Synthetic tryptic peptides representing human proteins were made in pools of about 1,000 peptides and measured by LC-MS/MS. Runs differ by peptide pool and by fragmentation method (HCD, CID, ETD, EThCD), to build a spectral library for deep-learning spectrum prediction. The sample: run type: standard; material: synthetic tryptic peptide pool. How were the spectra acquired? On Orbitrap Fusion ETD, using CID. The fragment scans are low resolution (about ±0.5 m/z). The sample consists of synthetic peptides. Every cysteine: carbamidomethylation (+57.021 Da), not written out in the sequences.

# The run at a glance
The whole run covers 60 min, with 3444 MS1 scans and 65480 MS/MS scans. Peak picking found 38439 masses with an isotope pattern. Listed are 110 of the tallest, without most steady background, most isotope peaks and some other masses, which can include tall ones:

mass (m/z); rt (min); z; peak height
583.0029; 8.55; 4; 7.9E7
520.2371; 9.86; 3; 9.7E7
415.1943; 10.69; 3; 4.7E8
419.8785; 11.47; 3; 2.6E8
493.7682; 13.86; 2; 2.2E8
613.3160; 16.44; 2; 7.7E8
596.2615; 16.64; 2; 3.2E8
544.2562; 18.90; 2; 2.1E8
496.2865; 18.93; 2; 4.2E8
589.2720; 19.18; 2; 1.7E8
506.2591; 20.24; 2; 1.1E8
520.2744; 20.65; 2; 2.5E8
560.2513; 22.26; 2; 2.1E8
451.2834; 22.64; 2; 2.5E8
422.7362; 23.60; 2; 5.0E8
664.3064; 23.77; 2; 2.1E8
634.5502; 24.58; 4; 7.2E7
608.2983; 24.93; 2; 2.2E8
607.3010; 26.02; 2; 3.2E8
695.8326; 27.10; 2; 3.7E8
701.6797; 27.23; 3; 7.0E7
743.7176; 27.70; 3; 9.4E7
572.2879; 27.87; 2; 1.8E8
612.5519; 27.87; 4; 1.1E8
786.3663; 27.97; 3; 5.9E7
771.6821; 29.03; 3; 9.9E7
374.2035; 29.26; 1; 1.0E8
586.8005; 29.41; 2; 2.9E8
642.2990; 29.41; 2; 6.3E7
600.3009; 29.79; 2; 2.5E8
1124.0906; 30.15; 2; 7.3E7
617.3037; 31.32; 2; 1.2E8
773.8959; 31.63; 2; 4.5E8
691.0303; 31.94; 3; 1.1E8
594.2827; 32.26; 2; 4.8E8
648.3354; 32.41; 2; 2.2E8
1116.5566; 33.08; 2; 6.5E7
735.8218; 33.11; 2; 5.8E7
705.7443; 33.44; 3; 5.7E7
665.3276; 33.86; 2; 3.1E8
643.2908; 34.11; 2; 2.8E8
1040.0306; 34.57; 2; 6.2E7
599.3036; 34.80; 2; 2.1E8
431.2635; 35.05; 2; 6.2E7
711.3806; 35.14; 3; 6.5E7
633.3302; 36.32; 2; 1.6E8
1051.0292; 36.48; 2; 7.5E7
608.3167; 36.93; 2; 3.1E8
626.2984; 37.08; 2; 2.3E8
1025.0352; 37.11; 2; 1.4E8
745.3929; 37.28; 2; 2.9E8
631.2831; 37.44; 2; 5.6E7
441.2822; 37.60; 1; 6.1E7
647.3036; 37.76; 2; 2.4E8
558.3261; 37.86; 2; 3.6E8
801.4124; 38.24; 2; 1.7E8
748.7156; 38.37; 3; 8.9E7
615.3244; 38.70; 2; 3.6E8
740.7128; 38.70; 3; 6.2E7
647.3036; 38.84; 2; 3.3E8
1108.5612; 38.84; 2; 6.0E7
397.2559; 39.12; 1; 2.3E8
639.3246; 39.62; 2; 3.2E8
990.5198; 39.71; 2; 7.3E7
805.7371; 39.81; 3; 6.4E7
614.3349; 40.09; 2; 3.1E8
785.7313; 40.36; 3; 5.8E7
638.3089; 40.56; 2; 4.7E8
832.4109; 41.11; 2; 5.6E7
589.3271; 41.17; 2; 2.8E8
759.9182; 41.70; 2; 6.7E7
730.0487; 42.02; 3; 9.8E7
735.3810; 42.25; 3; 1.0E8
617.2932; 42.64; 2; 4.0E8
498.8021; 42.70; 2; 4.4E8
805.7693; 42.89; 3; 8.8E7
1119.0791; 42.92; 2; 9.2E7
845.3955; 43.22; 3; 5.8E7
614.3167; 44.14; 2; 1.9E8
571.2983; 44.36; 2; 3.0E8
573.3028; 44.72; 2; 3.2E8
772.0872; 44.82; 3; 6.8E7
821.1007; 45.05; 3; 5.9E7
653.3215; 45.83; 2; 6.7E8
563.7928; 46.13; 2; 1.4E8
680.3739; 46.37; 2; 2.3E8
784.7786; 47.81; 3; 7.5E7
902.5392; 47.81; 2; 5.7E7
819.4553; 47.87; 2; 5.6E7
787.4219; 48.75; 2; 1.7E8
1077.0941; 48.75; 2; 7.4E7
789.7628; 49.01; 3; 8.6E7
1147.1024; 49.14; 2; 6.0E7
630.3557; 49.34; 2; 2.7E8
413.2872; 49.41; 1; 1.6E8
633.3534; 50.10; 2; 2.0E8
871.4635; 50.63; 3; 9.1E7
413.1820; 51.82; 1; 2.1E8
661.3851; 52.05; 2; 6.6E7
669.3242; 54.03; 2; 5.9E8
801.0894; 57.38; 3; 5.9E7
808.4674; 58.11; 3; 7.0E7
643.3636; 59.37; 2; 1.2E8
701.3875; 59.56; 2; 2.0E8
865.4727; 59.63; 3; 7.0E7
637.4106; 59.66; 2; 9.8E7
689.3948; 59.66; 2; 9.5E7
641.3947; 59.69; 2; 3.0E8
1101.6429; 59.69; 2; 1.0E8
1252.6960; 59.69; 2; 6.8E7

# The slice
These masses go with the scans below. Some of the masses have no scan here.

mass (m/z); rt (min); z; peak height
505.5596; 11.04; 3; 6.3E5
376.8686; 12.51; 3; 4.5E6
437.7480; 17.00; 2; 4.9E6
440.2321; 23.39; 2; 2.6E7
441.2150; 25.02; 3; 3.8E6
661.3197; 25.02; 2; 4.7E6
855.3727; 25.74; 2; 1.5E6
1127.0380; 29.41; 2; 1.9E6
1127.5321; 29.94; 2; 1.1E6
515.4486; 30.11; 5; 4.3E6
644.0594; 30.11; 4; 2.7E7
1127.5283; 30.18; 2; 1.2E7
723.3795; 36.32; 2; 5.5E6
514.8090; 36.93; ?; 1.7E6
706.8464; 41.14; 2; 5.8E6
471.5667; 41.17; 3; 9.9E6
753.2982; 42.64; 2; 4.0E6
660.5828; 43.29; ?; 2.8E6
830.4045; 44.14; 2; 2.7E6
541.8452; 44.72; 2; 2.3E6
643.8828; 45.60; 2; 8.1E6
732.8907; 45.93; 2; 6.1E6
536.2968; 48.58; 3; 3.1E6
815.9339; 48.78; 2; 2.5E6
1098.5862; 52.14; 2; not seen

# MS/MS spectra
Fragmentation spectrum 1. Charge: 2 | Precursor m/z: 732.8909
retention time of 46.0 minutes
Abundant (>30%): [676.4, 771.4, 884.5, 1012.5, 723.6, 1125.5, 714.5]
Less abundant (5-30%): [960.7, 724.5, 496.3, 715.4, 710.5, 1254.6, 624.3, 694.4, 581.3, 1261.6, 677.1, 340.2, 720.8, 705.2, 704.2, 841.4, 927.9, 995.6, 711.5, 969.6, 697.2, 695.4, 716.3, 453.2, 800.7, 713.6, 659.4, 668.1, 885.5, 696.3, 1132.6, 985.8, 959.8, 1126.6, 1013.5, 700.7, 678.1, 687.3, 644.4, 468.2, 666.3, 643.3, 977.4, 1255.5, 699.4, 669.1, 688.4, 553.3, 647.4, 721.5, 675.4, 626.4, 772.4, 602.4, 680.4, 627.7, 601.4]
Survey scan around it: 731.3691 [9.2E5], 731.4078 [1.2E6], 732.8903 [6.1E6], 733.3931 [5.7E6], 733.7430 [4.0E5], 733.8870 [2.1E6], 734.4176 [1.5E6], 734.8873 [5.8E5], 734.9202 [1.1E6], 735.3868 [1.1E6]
Marked peaks: 496.3 y4, 624.3 y5 +Q, 771.4 y6 +F, 884.5 y7 +L, 1012.5 y8 +Q, 1125.5 y9 +L, 1254.6 y10 +E, 340.2 b3 +LPE, 453.2 b4 +L, 581.3 b5 +Q, 694.4 b6 +L, 841.4 b7 +F, 969.6 b8 +Q, 1132.6 b9 +Y, 1261.6 b10 +E, 553.3 a5, 676.4 y11++ or b6-H2O, 723.6 precursor-H2O++, 695.4 b6 13C, 772.4 y6 13C, 885.5 y7 13C, 1013.5 y8 13C, 1126.6 y9 13C, 1255.5 y10 13C
Call: LPELQLFQYEGK - 99%

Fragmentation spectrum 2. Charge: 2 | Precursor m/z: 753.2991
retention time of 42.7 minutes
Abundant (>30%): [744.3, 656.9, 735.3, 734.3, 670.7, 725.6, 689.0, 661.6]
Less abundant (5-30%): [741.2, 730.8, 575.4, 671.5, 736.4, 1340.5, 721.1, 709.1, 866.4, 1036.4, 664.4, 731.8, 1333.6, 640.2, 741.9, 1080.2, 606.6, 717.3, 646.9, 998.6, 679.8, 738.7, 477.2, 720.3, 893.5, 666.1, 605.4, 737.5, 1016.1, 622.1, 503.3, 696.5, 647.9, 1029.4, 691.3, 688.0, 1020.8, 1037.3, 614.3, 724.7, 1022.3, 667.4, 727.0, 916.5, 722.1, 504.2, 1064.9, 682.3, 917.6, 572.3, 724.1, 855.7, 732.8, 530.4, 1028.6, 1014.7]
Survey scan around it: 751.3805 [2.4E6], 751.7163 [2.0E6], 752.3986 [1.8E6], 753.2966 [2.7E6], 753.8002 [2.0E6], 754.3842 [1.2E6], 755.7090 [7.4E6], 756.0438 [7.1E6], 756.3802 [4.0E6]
Marked peaks: 503.3 y4, 866.4 y7 +EAY, 1029.4 y8 +Y, 688.0 y11++ +DDD, 477.2 b4, 640.2 b5 +Y, 1340.5 b11, 670.7 b11++, 622.1 b5-H2O, 744.3 precursor-H2O++
Call: MDDDYEAYHSLF - 99%

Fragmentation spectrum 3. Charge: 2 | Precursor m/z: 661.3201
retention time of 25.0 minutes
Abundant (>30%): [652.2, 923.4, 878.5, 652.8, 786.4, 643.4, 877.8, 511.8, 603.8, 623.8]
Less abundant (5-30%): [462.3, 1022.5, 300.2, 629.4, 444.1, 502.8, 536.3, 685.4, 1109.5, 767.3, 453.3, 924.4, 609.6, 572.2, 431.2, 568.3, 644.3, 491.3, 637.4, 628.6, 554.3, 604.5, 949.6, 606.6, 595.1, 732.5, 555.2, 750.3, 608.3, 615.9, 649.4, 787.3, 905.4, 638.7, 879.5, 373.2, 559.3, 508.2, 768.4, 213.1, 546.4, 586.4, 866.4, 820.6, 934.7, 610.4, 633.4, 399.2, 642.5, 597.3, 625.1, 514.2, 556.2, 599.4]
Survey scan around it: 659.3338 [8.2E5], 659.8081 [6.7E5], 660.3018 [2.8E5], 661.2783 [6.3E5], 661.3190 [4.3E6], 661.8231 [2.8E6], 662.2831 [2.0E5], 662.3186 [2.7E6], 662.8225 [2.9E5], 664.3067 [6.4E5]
Marked peaks: 213.1 y2 +HG, 373.2 y3 +C, 444.1 y4 +A, 572.2 y5 +Q, 685.4 y6 +L, 786.4 y7 +T, 923.4 y8 +H, 462.3 y8++, 1022.5 y9 +V, 511.8 y9++, 568.3 y10++ +I, 603.8 y11++ +A, 300.2 b3 +DAI, 399.2 b4 +V, 536.3 b5 +H, 637.4 b6 +T, 750.3 b7 +L, 878.5 b8 +Q, 949.6 b9 +A, 1109.5 b10 +C, 623.8 b11++ +H, 554.3 y5-H2O, 905.4 y8-H2O, 732.5 b7-H2O, 508.2 a5, 652.2 precursor-H2O++, 787.3 y7 13C, 879.5 b8 13C, 924.4 y8 13C
Call: DAIVHTLQACHG - 99%

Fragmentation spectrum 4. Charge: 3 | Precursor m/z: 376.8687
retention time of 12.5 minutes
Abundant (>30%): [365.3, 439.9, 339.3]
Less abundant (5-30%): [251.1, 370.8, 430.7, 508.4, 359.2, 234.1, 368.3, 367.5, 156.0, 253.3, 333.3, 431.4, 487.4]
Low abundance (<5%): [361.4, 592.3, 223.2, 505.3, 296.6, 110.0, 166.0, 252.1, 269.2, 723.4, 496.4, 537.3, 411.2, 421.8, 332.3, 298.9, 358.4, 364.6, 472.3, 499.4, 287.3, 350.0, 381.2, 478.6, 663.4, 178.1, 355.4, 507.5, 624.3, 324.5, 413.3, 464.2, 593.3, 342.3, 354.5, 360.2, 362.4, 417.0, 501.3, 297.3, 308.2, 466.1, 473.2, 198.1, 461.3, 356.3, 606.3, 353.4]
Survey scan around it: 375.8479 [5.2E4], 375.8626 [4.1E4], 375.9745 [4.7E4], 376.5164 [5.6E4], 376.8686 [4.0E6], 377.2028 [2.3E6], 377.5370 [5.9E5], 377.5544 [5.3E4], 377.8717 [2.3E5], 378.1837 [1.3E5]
Marked peaks: 156.0 y1 +H, 368.3 y3 +VL, 505.3 y4 +H, 253.3 y4++, 592.3 y5 +S, 296.6 y5++, 332.3 y6++ +A, 411.2 y8++ +SA, 439.9 y9++ +G, 508.4 y10++ +H, 339.3 y10+++, 251.1 b2 +LH, 537.3 b6, 223.2 a2, 430.7 b9++ or y9-H2O++, 370.8 precursor-H2O+++, 110.0 H immonium, 593.3 y5 13C
Call: LHGSAASHVLH - 99%

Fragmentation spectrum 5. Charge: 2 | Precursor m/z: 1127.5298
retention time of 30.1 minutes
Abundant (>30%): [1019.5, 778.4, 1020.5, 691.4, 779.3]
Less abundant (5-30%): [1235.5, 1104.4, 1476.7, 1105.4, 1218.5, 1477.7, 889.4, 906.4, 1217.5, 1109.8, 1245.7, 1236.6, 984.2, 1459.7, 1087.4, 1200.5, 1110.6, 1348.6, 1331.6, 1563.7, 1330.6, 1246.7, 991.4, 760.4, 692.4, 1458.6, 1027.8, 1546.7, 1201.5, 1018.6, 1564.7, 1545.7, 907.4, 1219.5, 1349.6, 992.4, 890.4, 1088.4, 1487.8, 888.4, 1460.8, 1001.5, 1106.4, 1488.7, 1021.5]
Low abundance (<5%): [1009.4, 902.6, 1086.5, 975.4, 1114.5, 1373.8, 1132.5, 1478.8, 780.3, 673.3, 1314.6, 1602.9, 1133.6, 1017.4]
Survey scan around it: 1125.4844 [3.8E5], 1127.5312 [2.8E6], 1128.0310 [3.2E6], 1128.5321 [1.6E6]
Marked peaks: 691.4 y7, 778.4 y8 +S, 906.4 y9 +Q, 1019.5 y10 +L, 1132.5 y11 +I, 1245.7 y12 +I, 1373.8 y13 +Q, 1487.8 y14 +N, 1602.9 y15 +D, 902.6 y17++ +SN, 984.2 y18++ +Y, 1009.4 b9, 1235.5 b11 +II, 1348.6 b12 +L, 1476.7 b13 +Q, 1563.7 b14 +S, 673.3 y7-H2O, 760.4 y8-H2O, 888.4 y9-H2O, 889.4 y9-NH3, 1001.5 y10-H2O, 1114.5 y11-H2O, 1018.6 y19-H2O++, 991.4 b9-H2O, 1104.4 b10-H2O, 1217.5 b11-H2O, 1218.5 b11-NH3, 1330.6 b12-H2O, 1331.6 b12-NH3, 1458.6 b13-H2O, 1459.7 b13-NH3, 1545.7 b14-H2O, 1546.7 b14-NH3, 692.4 y7 13C, 779.3 y8 13C, 890.4 y9-NH3 13C, 907.4 y9 13C, 1020.5 y10 13C, 1133.6 y11 13C, 1219.5 b11-NH3 13C, 1236.6 b11 13C, 1246.7 y12 13C, 1349.6 b12 13C, 1460.8 b13-NH3 13C, 1477.7 b13 13C, 1488.7 y14 13C, 1564.7 b14 13C
Call: EASYSNDNQIILQSPSSN(+0.98)GTK - 90%

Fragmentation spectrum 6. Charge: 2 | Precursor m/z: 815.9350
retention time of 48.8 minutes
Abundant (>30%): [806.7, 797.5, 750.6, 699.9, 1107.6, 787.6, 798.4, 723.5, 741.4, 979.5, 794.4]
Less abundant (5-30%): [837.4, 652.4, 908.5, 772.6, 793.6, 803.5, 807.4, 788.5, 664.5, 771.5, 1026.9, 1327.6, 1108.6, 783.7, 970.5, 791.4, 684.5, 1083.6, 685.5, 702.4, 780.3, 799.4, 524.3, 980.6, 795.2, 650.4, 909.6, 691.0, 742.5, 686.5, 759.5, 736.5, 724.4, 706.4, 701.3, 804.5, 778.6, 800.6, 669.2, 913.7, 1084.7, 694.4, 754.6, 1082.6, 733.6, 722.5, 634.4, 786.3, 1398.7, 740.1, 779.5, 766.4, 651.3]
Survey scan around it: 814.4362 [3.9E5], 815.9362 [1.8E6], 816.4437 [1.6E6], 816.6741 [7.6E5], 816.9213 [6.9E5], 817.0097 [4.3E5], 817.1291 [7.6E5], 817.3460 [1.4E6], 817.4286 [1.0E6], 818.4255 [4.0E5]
Marked peaks: 524.3 y5, 652.4 y6 +Q, 723.5 y7 +A, 794.4 y8 +A, 787.6 y15++, 766.4 b7, 837.4 b8 +A, 908.5 b9 +A, 979.5 b10 +A, 1107.6 b11 +Q, 1327.6 b13 +GY, 1398.7 b14 +A, 699.9 b14++, 750.6 b15++ +T, 806.7 precursor-H2O++, 724.4 y7 13C, 909.6 b9 13C, 980.6 b10 13C, 1108.6 b11 13C
Call: GMTLLHLAAAQGYATL - 99%

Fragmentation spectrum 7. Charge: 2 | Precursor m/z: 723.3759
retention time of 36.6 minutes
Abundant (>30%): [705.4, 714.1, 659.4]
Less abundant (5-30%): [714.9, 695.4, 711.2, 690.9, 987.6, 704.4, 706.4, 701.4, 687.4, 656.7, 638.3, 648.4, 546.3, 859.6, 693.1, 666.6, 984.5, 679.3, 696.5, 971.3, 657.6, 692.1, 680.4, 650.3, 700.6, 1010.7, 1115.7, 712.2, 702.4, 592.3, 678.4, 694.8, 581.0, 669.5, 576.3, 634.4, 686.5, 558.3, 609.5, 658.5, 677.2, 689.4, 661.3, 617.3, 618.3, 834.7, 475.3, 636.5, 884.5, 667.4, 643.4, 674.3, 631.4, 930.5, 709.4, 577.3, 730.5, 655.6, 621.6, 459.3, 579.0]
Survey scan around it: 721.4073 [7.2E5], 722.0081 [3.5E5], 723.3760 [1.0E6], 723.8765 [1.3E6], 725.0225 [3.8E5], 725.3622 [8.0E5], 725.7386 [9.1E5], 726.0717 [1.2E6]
Marked peaks: 475.3 y5, 546.3 y6 +A, 659.4 y7 +L, 730.5 y8 +A, 859.6 y9 +E, 930.5 y10 +A, 987.6 y11 +G, 1115.7 y13 +GA, 558.3 y13++, 638.3 y14++ +C, 459.3 b5, 971.3 b11, 714.1 precursor-H2O++
Call: GLCGAGAEALAGALSK - 99%

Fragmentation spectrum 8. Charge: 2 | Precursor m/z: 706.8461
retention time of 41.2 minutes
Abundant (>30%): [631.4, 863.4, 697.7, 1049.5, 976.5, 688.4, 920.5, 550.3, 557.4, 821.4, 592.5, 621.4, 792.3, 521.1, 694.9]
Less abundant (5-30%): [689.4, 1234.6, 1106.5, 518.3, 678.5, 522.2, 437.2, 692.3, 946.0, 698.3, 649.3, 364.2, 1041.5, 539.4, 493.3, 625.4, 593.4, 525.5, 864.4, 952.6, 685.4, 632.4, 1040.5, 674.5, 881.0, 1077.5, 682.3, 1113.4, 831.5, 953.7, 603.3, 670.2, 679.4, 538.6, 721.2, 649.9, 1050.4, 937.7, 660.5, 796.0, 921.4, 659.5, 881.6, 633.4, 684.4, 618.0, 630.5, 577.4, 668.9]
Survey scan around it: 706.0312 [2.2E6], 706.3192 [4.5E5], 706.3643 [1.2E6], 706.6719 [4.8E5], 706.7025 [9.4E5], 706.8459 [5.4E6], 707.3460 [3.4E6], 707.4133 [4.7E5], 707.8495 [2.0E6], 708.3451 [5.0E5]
Marked peaks: 364.2 y3 +GKC, 493.3 y4 +E, 721.2 y6 +EV, 792.3 y7 +A, 863.4 y8 +A, 976.5 y9 +L, 1113.4 y10 +H, 557.4 y10++, 437.2 b4, 550.3 b5 +L, 621.4 b6 +A, 692.3 b7 +A, 821.4 b8 +E, 920.5 b9 +V, 1049.5 b10 +E, 1106.5 b11 +G, 1234.6 b12 +K, 603.3 b6-H2O, 697.7 precursor-H2O++, 864.4 y8 13C, 921.4 b9 13C, 1050.4 b10 13C
Call: DLAHLAAEVEGKC - 99%

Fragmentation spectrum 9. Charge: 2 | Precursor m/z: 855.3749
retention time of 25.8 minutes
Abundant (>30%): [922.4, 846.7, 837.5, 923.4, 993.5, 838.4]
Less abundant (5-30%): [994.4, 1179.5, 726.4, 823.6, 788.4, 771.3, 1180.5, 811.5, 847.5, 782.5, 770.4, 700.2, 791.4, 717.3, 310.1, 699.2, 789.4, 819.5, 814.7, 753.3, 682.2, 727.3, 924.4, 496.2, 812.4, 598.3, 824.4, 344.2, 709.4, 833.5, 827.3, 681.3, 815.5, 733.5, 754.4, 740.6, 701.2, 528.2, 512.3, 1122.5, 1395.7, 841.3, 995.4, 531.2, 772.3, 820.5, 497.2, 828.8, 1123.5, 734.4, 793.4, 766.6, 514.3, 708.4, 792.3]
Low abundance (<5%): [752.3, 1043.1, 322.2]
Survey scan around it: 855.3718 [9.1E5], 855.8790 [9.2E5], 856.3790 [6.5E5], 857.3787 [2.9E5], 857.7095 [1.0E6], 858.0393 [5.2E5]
Marked peaks: 322.2 y2 +FR, 598.3 y4 +M(+15.99)E, 726.4 y5 +Q, 922.4 y7 +PV, 993.5 y8 +A, 1122.5 y9 +E, 1179.5 y10 +G, 1395.7 y12 +SE, 791.4 y14++ +DA, 531.2 b5, 717.3 b7 +GE, 788.4 b8 +A, 708.4 y5-H2O, 709.4 y5-NH3, 782.5 y14-H2O++, 514.3 b5-NH3, 699.2 b7-H2O, 700.2 b7-NH3, 770.4 b8-H2O, 771.3 b8-NH3, 846.7 precursor-H2O++, 701.2 b7-NH3 13C, 727.3 y5 13C, 772.3 b8-NH3 13C, 789.4 b8 13C, 923.4 y7 13C, 994.4 y8 13C, 1180.5 y10 13C
Call: QDASEGEAPVQM(+15.99)EFR - 99%

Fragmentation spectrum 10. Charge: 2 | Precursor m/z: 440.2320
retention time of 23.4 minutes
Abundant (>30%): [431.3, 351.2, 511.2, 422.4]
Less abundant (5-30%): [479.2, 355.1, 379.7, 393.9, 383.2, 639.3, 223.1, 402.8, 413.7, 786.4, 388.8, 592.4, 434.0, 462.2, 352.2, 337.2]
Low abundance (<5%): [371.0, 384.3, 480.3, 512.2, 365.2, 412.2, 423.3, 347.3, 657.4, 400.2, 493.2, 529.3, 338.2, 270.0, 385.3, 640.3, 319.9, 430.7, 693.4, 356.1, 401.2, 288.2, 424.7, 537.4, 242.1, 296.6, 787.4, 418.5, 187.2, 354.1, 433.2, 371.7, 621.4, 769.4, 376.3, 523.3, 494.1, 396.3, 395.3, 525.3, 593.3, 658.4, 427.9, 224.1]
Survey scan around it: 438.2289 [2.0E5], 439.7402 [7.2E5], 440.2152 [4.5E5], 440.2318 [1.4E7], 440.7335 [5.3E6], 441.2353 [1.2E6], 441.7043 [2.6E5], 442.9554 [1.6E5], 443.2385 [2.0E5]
Marked peaks: 223.1 y2 +FG, 351.2 y3 +K, 479.2 y4 +Q, 592.4 y5 +L, 693.4 y6 +T, 288.2 b3 +EGT, 529.3 b5 +LQ, 657.4 b6 +K, 402.8 b7++ +F, 462.2 y4-NH3, 270.0 b3-H2O, 383.2 b4-H2O, 511.2 b5-H2O, 639.3 b6-H2O, 786.4 b7-H2O, 393.9 b7-H2O++, 431.3 precursor-H2O++, 352.2 y3 13C, 384.3 b4-H2O 13C, 480.3 y4 13C, 593.3 y5 13C, 658.4 b6 13C
Call: EGTLQKFG - 99%

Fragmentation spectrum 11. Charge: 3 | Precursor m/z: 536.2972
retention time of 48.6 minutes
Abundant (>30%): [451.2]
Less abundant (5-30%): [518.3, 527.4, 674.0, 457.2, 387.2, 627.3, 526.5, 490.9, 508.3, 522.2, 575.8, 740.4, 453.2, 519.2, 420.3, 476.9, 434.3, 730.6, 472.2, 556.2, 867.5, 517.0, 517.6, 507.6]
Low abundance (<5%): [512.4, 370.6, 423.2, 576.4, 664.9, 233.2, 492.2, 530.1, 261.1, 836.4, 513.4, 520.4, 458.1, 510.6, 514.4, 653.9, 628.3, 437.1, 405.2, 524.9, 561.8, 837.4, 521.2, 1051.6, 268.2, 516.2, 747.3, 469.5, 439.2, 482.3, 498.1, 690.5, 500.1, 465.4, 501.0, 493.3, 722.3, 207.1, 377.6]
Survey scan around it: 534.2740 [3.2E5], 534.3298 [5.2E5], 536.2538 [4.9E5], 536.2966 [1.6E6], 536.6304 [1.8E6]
Marked peaks: 457.2 y4, 556.2 y5 +V, 627.3 y6 +A, 740.4 y7 +L, 674.0 y12++, 261.1 b2 +FL, 867.5 b7, 434.3 b7++, 490.9 b8++ +L, 1051.6 b9 +A, 526.5 b9++, 575.8 b10++ +V, 439.2 y4-H2O, 233.2 a2, 458.1 y4 13C, 628.3 y6 13C
Call: FLENHLLLAVPHFG - 99%

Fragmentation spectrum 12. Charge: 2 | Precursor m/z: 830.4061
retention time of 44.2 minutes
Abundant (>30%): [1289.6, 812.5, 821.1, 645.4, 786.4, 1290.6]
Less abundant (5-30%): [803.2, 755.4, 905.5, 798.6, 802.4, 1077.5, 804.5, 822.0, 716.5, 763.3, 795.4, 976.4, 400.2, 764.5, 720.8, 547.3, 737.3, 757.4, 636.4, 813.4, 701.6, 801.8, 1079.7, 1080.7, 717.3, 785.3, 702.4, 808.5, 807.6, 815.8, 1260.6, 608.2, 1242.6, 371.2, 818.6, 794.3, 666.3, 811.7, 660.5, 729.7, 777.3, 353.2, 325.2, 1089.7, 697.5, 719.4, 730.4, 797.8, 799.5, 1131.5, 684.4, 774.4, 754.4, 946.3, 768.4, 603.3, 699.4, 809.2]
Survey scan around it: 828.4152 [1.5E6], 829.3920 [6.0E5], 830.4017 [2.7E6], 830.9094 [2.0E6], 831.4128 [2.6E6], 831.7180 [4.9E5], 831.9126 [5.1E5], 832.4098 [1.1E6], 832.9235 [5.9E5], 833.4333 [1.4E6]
Marked peaks: 400.2 y3 +FPH, 547.3 y4 +F, 660.5 y5 +I, 804.5 y7 +GS, 905.5 y8 +T, 976.4 y9 +A, 1077.5 y10 +T, 1289.6 y12 +PD, 645.4 y12++, 371.2 b3 +EQI, 684.4 b6 +PDT, 755.4 b7 +A, 1260.6 b12, 786.4 y7-H2O, 353.2 b3-H2O, 666.3 b6-H2O, 737.3 b7-H2O, 1242.6 b12-H2O, 821.1 precursor-H2O++, 1290.6 y12 13C
Call: EQIPDTATGSIFFPH - 99%

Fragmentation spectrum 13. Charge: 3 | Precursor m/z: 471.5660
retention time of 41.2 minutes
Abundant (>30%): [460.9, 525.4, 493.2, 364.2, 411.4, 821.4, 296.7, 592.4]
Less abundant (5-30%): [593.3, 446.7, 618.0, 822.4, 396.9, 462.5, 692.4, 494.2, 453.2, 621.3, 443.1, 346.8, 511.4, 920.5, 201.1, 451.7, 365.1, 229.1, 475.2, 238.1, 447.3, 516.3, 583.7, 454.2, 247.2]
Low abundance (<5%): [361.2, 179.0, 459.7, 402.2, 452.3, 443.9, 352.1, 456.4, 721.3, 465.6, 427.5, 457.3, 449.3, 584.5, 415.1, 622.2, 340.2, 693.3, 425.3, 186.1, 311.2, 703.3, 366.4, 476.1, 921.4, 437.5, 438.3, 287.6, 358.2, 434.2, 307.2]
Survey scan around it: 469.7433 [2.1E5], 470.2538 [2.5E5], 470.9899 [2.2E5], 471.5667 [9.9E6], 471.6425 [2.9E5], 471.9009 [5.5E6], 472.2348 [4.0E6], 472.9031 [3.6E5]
Same neutral mass as scan 8, at another charge and at about the same time. Recurring here: that scan's b6, b7, b8, b9, y3, y4 and y6.
Marked peaks: 179.0 y1 +C, 307.2 y2 +K, 364.2 y3 +G, 493.2 y4 +E, 592.4 y5 +V, 296.7 y5++, 721.3 y6 +E, 361.2 y6++, 396.9 y7++ +A, 229.1 b2 +DL, 621.3 b6, 311.2 b6++, 692.4 b7 +A, 346.8 b7++, 821.4 b8 +E, 411.4 b8++, 920.5 b9 +V, 460.9 b9++, 525.4 b10++ +E, 618.0 b12++ +GK, 475.2 y4-H2O, 703.3 y6-H2O, 201.1 a2, 365.1 y3 13C, 494.2 y4 13C, 593.3 y5 13C, 622.2 b6 13C, 693.3 b7 13C, 822.4 b8 13C, 921.4 b9 13C
Call: DLAHLAAEVEGKC - 99%

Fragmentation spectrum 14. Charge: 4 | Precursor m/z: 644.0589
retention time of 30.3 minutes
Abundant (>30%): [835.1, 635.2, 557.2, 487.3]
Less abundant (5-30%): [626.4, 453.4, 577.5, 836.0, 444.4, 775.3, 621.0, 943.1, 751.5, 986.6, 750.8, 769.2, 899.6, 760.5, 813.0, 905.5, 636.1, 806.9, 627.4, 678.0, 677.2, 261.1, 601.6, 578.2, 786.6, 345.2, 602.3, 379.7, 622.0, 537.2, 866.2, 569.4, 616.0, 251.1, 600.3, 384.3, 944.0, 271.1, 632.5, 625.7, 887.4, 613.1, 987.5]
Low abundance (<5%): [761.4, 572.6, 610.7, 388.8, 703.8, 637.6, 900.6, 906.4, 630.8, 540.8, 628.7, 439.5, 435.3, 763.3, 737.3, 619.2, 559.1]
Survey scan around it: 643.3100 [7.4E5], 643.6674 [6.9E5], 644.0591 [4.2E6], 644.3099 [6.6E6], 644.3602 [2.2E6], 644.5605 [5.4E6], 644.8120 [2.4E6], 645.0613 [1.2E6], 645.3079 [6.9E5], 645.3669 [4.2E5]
Marked peaks: 621.0 y10++, 677.2 y11++ +L, 750.8 y12++ +F, 786.6 y13++ +A, 835.1 y14++ +P, 557.2 y14+++, 899.6 y15++ +E, 943.1 y16++ +S, 986.6 y17++ +S, 775.3 y20+++ +LTH, 813.0 y21+++ +L, 251.1 b2 +HL, 345.2 b6++, 905.5 b8 +SE, 453.4 b8++, 887.4 b8-H2O, 906.4 b8 13C
Call: HLLTHSSEPAFLCAECGRGFQR - 99%

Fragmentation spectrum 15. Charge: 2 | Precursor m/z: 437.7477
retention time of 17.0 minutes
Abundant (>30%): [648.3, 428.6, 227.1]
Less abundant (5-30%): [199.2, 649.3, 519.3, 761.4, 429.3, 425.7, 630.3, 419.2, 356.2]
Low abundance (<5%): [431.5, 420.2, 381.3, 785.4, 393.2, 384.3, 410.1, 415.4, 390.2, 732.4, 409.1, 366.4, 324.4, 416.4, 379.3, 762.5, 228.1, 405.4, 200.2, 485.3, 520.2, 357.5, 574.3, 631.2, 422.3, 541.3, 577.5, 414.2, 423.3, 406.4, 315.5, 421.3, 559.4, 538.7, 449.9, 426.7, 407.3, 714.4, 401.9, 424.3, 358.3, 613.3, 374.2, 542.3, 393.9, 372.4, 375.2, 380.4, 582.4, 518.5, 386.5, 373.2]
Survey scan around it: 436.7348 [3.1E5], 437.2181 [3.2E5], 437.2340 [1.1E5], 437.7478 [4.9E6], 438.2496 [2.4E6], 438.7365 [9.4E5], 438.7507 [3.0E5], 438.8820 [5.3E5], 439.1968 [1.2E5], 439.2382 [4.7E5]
Marked peaks: 390.2 y4, 519.3 y5 +E, 648.3 y6 +E, 761.4 y7 +L, 381.3 y7++, 227.1 b2 +IL, 356.2 b3 +E, 485.3 b4 +E, 785.4 b7 +KTA, 630.3 y6-H2O, 199.2 a2, 428.6 precursor-H2O++, 520.2 y5 13C, 649.3 y6 13C, 762.5 y7 13C
Call: ILEEKTAA - 99%

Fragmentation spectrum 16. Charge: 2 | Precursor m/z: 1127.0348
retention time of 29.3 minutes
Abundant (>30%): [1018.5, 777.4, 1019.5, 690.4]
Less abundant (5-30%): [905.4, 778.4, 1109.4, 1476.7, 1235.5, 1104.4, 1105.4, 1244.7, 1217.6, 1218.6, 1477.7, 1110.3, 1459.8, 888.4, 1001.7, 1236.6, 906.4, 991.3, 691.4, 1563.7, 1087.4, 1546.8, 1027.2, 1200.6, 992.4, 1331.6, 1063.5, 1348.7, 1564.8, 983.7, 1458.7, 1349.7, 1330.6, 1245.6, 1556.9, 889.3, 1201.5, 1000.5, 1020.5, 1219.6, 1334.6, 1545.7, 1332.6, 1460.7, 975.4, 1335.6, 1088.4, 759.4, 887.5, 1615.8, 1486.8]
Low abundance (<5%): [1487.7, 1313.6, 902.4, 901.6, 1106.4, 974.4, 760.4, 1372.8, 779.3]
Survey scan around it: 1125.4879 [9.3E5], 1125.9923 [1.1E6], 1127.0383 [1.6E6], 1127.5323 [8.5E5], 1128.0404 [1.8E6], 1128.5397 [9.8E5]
Against scan 5, the neutral mass is about 0.99 Da lighter. Shared peaks include scan 5's b11, b12, b13, b14 and y18++.
Marked peaks: 690.4 y7, 777.4 y8 +S, 905.4 y9 +Q, 1018.5 y10 +L, 1244.7 y12 +II, 1372.8 y13 +Q, 1486.8 y14 +N, 983.7 y18++, 1027.2 y19++ +S, 1235.5 b11, 1348.7 b12 +L, 1476.7 b13 +Q, 1563.7 b14 +S, 759.4 y8-H2O, 888.4 y9-NH3, 1000.5 y10-H2O, 991.3 b9-H2O, 1104.4 b10-H2O, 1217.6 b11-H2O, 1330.6 b12-H2O, 1331.6 b12-NH3, 1458.7 b13-H2O, 1459.8 b13-NH3, 1545.7 b14-H2O, 1546.8 b14-NH3, 691.4 y7 13C, 778.4 y8 13C, 889.3 y9-NH3 13C, 906.4 y9 13C, 1019.5 y10 13C, 1218.6 b11-H2O 13C, 1236.6 b11 13C, 1245.6 y12 13C, 1332.6 b12-NH3 13C, 1349.7 b12 13C, 1460.7 b13-NH3 13C, 1477.7 b13 13C, 1487.7 y14 13C, 1564.8 b14 13C
Call: EASYSNDNQIILQSPSSNGTK - 99%

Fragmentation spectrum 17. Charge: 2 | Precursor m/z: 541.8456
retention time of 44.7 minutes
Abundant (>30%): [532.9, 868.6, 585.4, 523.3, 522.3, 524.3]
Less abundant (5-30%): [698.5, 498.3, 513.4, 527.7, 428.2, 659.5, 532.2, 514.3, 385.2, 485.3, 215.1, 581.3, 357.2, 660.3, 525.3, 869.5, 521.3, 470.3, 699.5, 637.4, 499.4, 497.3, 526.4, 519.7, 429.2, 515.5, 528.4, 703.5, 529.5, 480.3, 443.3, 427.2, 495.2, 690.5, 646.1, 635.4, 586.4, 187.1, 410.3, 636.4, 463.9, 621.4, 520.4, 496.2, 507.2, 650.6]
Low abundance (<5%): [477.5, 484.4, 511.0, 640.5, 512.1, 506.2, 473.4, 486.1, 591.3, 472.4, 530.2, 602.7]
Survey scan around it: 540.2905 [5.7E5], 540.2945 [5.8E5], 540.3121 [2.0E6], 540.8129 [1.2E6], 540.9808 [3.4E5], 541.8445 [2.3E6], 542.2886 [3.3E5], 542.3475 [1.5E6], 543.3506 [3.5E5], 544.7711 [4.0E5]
Marked peaks: 514.3 y5, 585.4 y6 +A, 698.5 y7 +L, 868.6 y9 +VA, 215.1 b2 +LT, 385.2 b4 +VA, 498.3 b5 +L, 480.3 b5-H2O, 357.2 a4, 470.3 a5, 532.9 precursor-H2O++, 499.4 b5 13C, 586.4 y6 13C, 699.5 y7 13C, 869.5 y9 13C
Call: LTVALATLLAP - 30%; alternatively LTGLVTVLGPL - 10%

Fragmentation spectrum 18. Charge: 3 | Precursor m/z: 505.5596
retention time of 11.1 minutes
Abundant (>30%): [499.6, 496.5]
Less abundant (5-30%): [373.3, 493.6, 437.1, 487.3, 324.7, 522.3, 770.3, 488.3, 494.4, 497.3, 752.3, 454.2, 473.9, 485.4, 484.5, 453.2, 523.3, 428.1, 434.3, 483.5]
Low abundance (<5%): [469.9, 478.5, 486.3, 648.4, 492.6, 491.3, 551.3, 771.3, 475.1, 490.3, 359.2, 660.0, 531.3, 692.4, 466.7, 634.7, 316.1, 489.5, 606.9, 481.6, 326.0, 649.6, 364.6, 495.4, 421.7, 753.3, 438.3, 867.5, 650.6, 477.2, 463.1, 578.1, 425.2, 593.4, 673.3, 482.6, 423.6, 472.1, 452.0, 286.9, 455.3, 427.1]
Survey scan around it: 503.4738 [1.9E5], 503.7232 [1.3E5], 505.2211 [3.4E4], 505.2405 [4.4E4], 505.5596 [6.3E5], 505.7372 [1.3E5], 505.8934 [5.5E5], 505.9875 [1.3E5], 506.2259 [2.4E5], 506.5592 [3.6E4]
Marked peaks: 316.1 y2 +HC, 673.3 y5 +TQQ, 770.3 y6 +P, 867.5 y7 +P, 454.2 b4, 551.3 b5 +P, 648.4 b6 +P, 324.7 b6++, 373.3 b7++ +P, 752.3 y6-H2O, 522.3 y9-H2O++, 437.1 b4-NH3 or y11-H2O+++, 499.6 precursor-H2O+++, 455.3 b4 13C, 753.3 y6-H2O 13C, 771.3 y6 13C
Call: MGHQPPPPTQQHC - 99%

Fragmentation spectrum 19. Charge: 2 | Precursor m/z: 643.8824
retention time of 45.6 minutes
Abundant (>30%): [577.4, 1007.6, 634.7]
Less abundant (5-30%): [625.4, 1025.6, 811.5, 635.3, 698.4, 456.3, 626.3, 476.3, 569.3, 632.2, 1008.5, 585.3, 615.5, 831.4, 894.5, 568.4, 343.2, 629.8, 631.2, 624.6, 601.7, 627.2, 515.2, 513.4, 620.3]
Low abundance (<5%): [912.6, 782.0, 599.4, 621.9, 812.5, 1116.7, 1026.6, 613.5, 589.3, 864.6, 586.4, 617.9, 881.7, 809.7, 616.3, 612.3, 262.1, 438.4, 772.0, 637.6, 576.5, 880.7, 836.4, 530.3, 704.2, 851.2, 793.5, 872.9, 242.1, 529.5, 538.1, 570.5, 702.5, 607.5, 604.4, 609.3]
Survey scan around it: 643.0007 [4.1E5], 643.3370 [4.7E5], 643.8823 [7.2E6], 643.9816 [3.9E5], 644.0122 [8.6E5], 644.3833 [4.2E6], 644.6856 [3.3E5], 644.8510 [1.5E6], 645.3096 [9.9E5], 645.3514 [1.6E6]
Marked peaks: 262.1 y2 +KD, 476.3 y4 +TL, 589.3 y5 +L, 702.5 y6 +I, 831.4 y7 +E, 1116.7 y10 +ATL, 242.1 b3 +VAA, 343.2 b4 +T, 456.3 b5 +L, 585.3 b6 +E, 698.4 b7 +I, 811.5 b8 +L, 912.6 b9 +T, 1025.6 b10 +L, 577.4 b11++ +K, 438.4 b5-H2O, 793.5 b8-H2O, 894.5 b9-H2O, 1007.6 b10-H2O, 634.7 precursor-H2O++, 812.5 b8 13C, 1008.5 b10-H2O 13C, 1026.6 b10 13C
Call: VAATLEILTLKD - 99%

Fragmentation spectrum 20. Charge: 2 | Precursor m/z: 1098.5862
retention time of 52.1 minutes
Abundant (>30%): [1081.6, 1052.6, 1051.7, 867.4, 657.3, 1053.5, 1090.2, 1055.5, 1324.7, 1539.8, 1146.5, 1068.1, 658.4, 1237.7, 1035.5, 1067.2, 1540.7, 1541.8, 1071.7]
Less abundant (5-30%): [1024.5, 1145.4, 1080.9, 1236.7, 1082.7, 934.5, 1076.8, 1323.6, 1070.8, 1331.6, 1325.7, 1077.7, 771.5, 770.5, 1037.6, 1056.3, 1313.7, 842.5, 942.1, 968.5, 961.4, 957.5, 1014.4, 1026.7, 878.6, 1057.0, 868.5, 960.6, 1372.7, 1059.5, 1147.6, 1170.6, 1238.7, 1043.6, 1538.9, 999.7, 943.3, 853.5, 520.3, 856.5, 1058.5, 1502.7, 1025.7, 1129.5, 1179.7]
Marked peaks: 657.3 y5, 770.5 y6 +I, 1051.7 y9 +PLA, 1179.7 y10 +Q, 1236.7 y11 +G, 1323.6 y12 +S, 1538.9 y14 +SQ, 1145.4 b10, 1539.8 b14, 856.5 b7-NH3, 1540.7 b14 13C
Call: YFYLASQSGQPLAIYYLAK - 90%

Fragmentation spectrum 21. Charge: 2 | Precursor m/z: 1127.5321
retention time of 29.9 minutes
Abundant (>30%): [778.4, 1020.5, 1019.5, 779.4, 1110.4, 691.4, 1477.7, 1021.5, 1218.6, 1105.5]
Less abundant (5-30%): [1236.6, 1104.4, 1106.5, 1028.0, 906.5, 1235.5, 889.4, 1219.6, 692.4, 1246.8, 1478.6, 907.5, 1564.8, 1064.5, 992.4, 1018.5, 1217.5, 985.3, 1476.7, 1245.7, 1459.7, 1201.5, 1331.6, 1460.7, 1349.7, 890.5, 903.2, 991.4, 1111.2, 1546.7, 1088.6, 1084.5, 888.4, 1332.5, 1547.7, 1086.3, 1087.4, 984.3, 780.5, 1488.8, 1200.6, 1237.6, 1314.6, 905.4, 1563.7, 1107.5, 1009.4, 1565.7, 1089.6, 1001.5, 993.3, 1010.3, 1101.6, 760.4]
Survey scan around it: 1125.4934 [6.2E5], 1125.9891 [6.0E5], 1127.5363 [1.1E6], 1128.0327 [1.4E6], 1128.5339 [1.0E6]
Same precursor as scan 5 and at about the same time. Recurring here: scan 5's b13, b14, y7, y8, y9, y10, y12 and y18++.
Marked peaks: 691.4 y7, 778.4 y8 +S, 906.5 y9 +Q, 1019.5 y10 +L, 1245.7 y12 +II, 984.3 y18++, 1009.4 b9, 1235.5 b11 +II, 1476.7 b13 +LQ, 1563.7 b14 +S, 760.4 y8-H2O, 888.4 y9-H2O, 889.4 y9-NH3, 1001.5 y10-H2O, 991.4 b9-H2O, 992.4 b9-NH3, 1104.4 b10-H2O, 1105.5 b10-NH3, 1217.5 b11-H2O, 1218.6 b11-NH3, 1331.6 b12-NH3, 1459.7 b13-NH3, 1546.7 b14-NH3, 692.4 y7 13C, 779.4 y8 13C, 890.5 y9-NH3 13C, 993.3 b9-NH3 13C, 1106.5 b10-NH3 13C, 1219.6 b11-NH3 13C, 1332.5 b12-NH3 13C, 1460.7 b13-NH3 13C, 1547.7 b14-NH3 13C
Call: EASYSNDNQIILQSPSSN(+0.98)GTK - 80%

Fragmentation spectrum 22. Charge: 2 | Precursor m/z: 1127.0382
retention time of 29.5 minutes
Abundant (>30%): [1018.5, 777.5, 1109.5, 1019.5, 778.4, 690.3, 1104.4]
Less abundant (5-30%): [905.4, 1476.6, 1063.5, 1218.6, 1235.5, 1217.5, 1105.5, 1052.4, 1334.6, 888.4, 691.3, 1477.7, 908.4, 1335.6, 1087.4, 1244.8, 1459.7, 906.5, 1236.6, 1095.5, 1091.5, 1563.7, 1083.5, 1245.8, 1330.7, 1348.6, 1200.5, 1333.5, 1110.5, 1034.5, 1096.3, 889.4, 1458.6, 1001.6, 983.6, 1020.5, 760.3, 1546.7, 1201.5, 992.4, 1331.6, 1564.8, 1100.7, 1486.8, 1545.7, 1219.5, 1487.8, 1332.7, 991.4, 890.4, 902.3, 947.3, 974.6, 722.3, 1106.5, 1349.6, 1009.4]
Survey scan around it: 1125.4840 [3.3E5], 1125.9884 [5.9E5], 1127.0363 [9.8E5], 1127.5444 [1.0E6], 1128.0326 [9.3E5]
The same precursor as scan 16 and at about the same time. Recurring here: scan 16's b14, y7, y8, y9, y10, y12, y14 and y18++.
Marked peaks: 690.3 y7, 777.5 y8 +S, 905.4 y9 +Q, 1018.5 y10 +L, 1244.8 y12 +II, 1486.8 y14 +NQ, 983.6 y18++, 1009.4 b9, 1235.5 b11 +II, 1348.6 b12 +L, 1476.6 b13 +Q, 1563.7 b14 +S, 760.3 y8-NH3, 888.4 y9-NH3, 974.6 y18-H2O++, 991.4 b9-H2O, 992.4 b9-NH3, 1104.4 b10-H2O, 1217.5 b11-H2O, 1218.6 b11-NH3, 1330.7 b12-H2O, 1458.6 b13-H2O, 1459.7 b13-NH3, 1545.7 b14-H2O, 1546.7 b14-NH3, 691.3 y7 13C, 778.4 y8 13C, 889.4 y9-NH3 13C, 906.5 y9 13C, 1019.5 y10 13C, 1219.5 b11-NH3 13C, 1236.6 b11 13C, 1245.8 y12 13C, 1349.6 b12 13C, 1477.7 b13 13C, 1487.8 y14 13C, 1564.8 b14 13C
Call: EASYSNDNQIILQSPSSNGTK - 90%

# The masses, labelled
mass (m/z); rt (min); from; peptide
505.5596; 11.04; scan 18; MGHQPPPPTQQHC
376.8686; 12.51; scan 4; LHGSAASHVLH
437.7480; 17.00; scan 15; ILEEKTAA
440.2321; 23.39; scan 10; EGTLQKFG
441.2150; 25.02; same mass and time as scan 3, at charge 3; DAIVHTLQACHG
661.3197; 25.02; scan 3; DAIVHTLQACHG
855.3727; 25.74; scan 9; QDASEGEAPVQM(+15.99)EFR
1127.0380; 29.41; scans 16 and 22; EASYSNDNQIILQSPSSNGTK
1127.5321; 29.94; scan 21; EASYSNDNQIILQSPSSN(+0.98)GTK (uncertain)
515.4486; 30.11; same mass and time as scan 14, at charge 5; HLLTHSSEPAFLCAECGRGFQR
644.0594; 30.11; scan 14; HLLTHSSEPAFLCAECGRGFQR
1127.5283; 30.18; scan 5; EASYSNDNQIILQSPSSN(+0.98)GTK
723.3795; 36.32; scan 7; GLCGAGAEALAGALSK
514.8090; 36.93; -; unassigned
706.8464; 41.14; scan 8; DLAHLAAEVEGKC
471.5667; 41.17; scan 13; DLAHLAAEVEGKC
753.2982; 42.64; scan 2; MDDDYEAYHSLF
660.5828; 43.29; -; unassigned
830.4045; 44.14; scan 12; EQIPDTATGSIFFPH
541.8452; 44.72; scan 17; LTVALATLLAP (only a guess)
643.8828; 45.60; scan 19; VAATLEILTLKD
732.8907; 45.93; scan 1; LPELQLFQYEGK
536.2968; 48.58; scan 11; FLENHLLLAVPHFG
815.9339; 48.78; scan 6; GMTLLHLAAAQGYATL
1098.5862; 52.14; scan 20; YFYLASQSGQPLAIYYLAK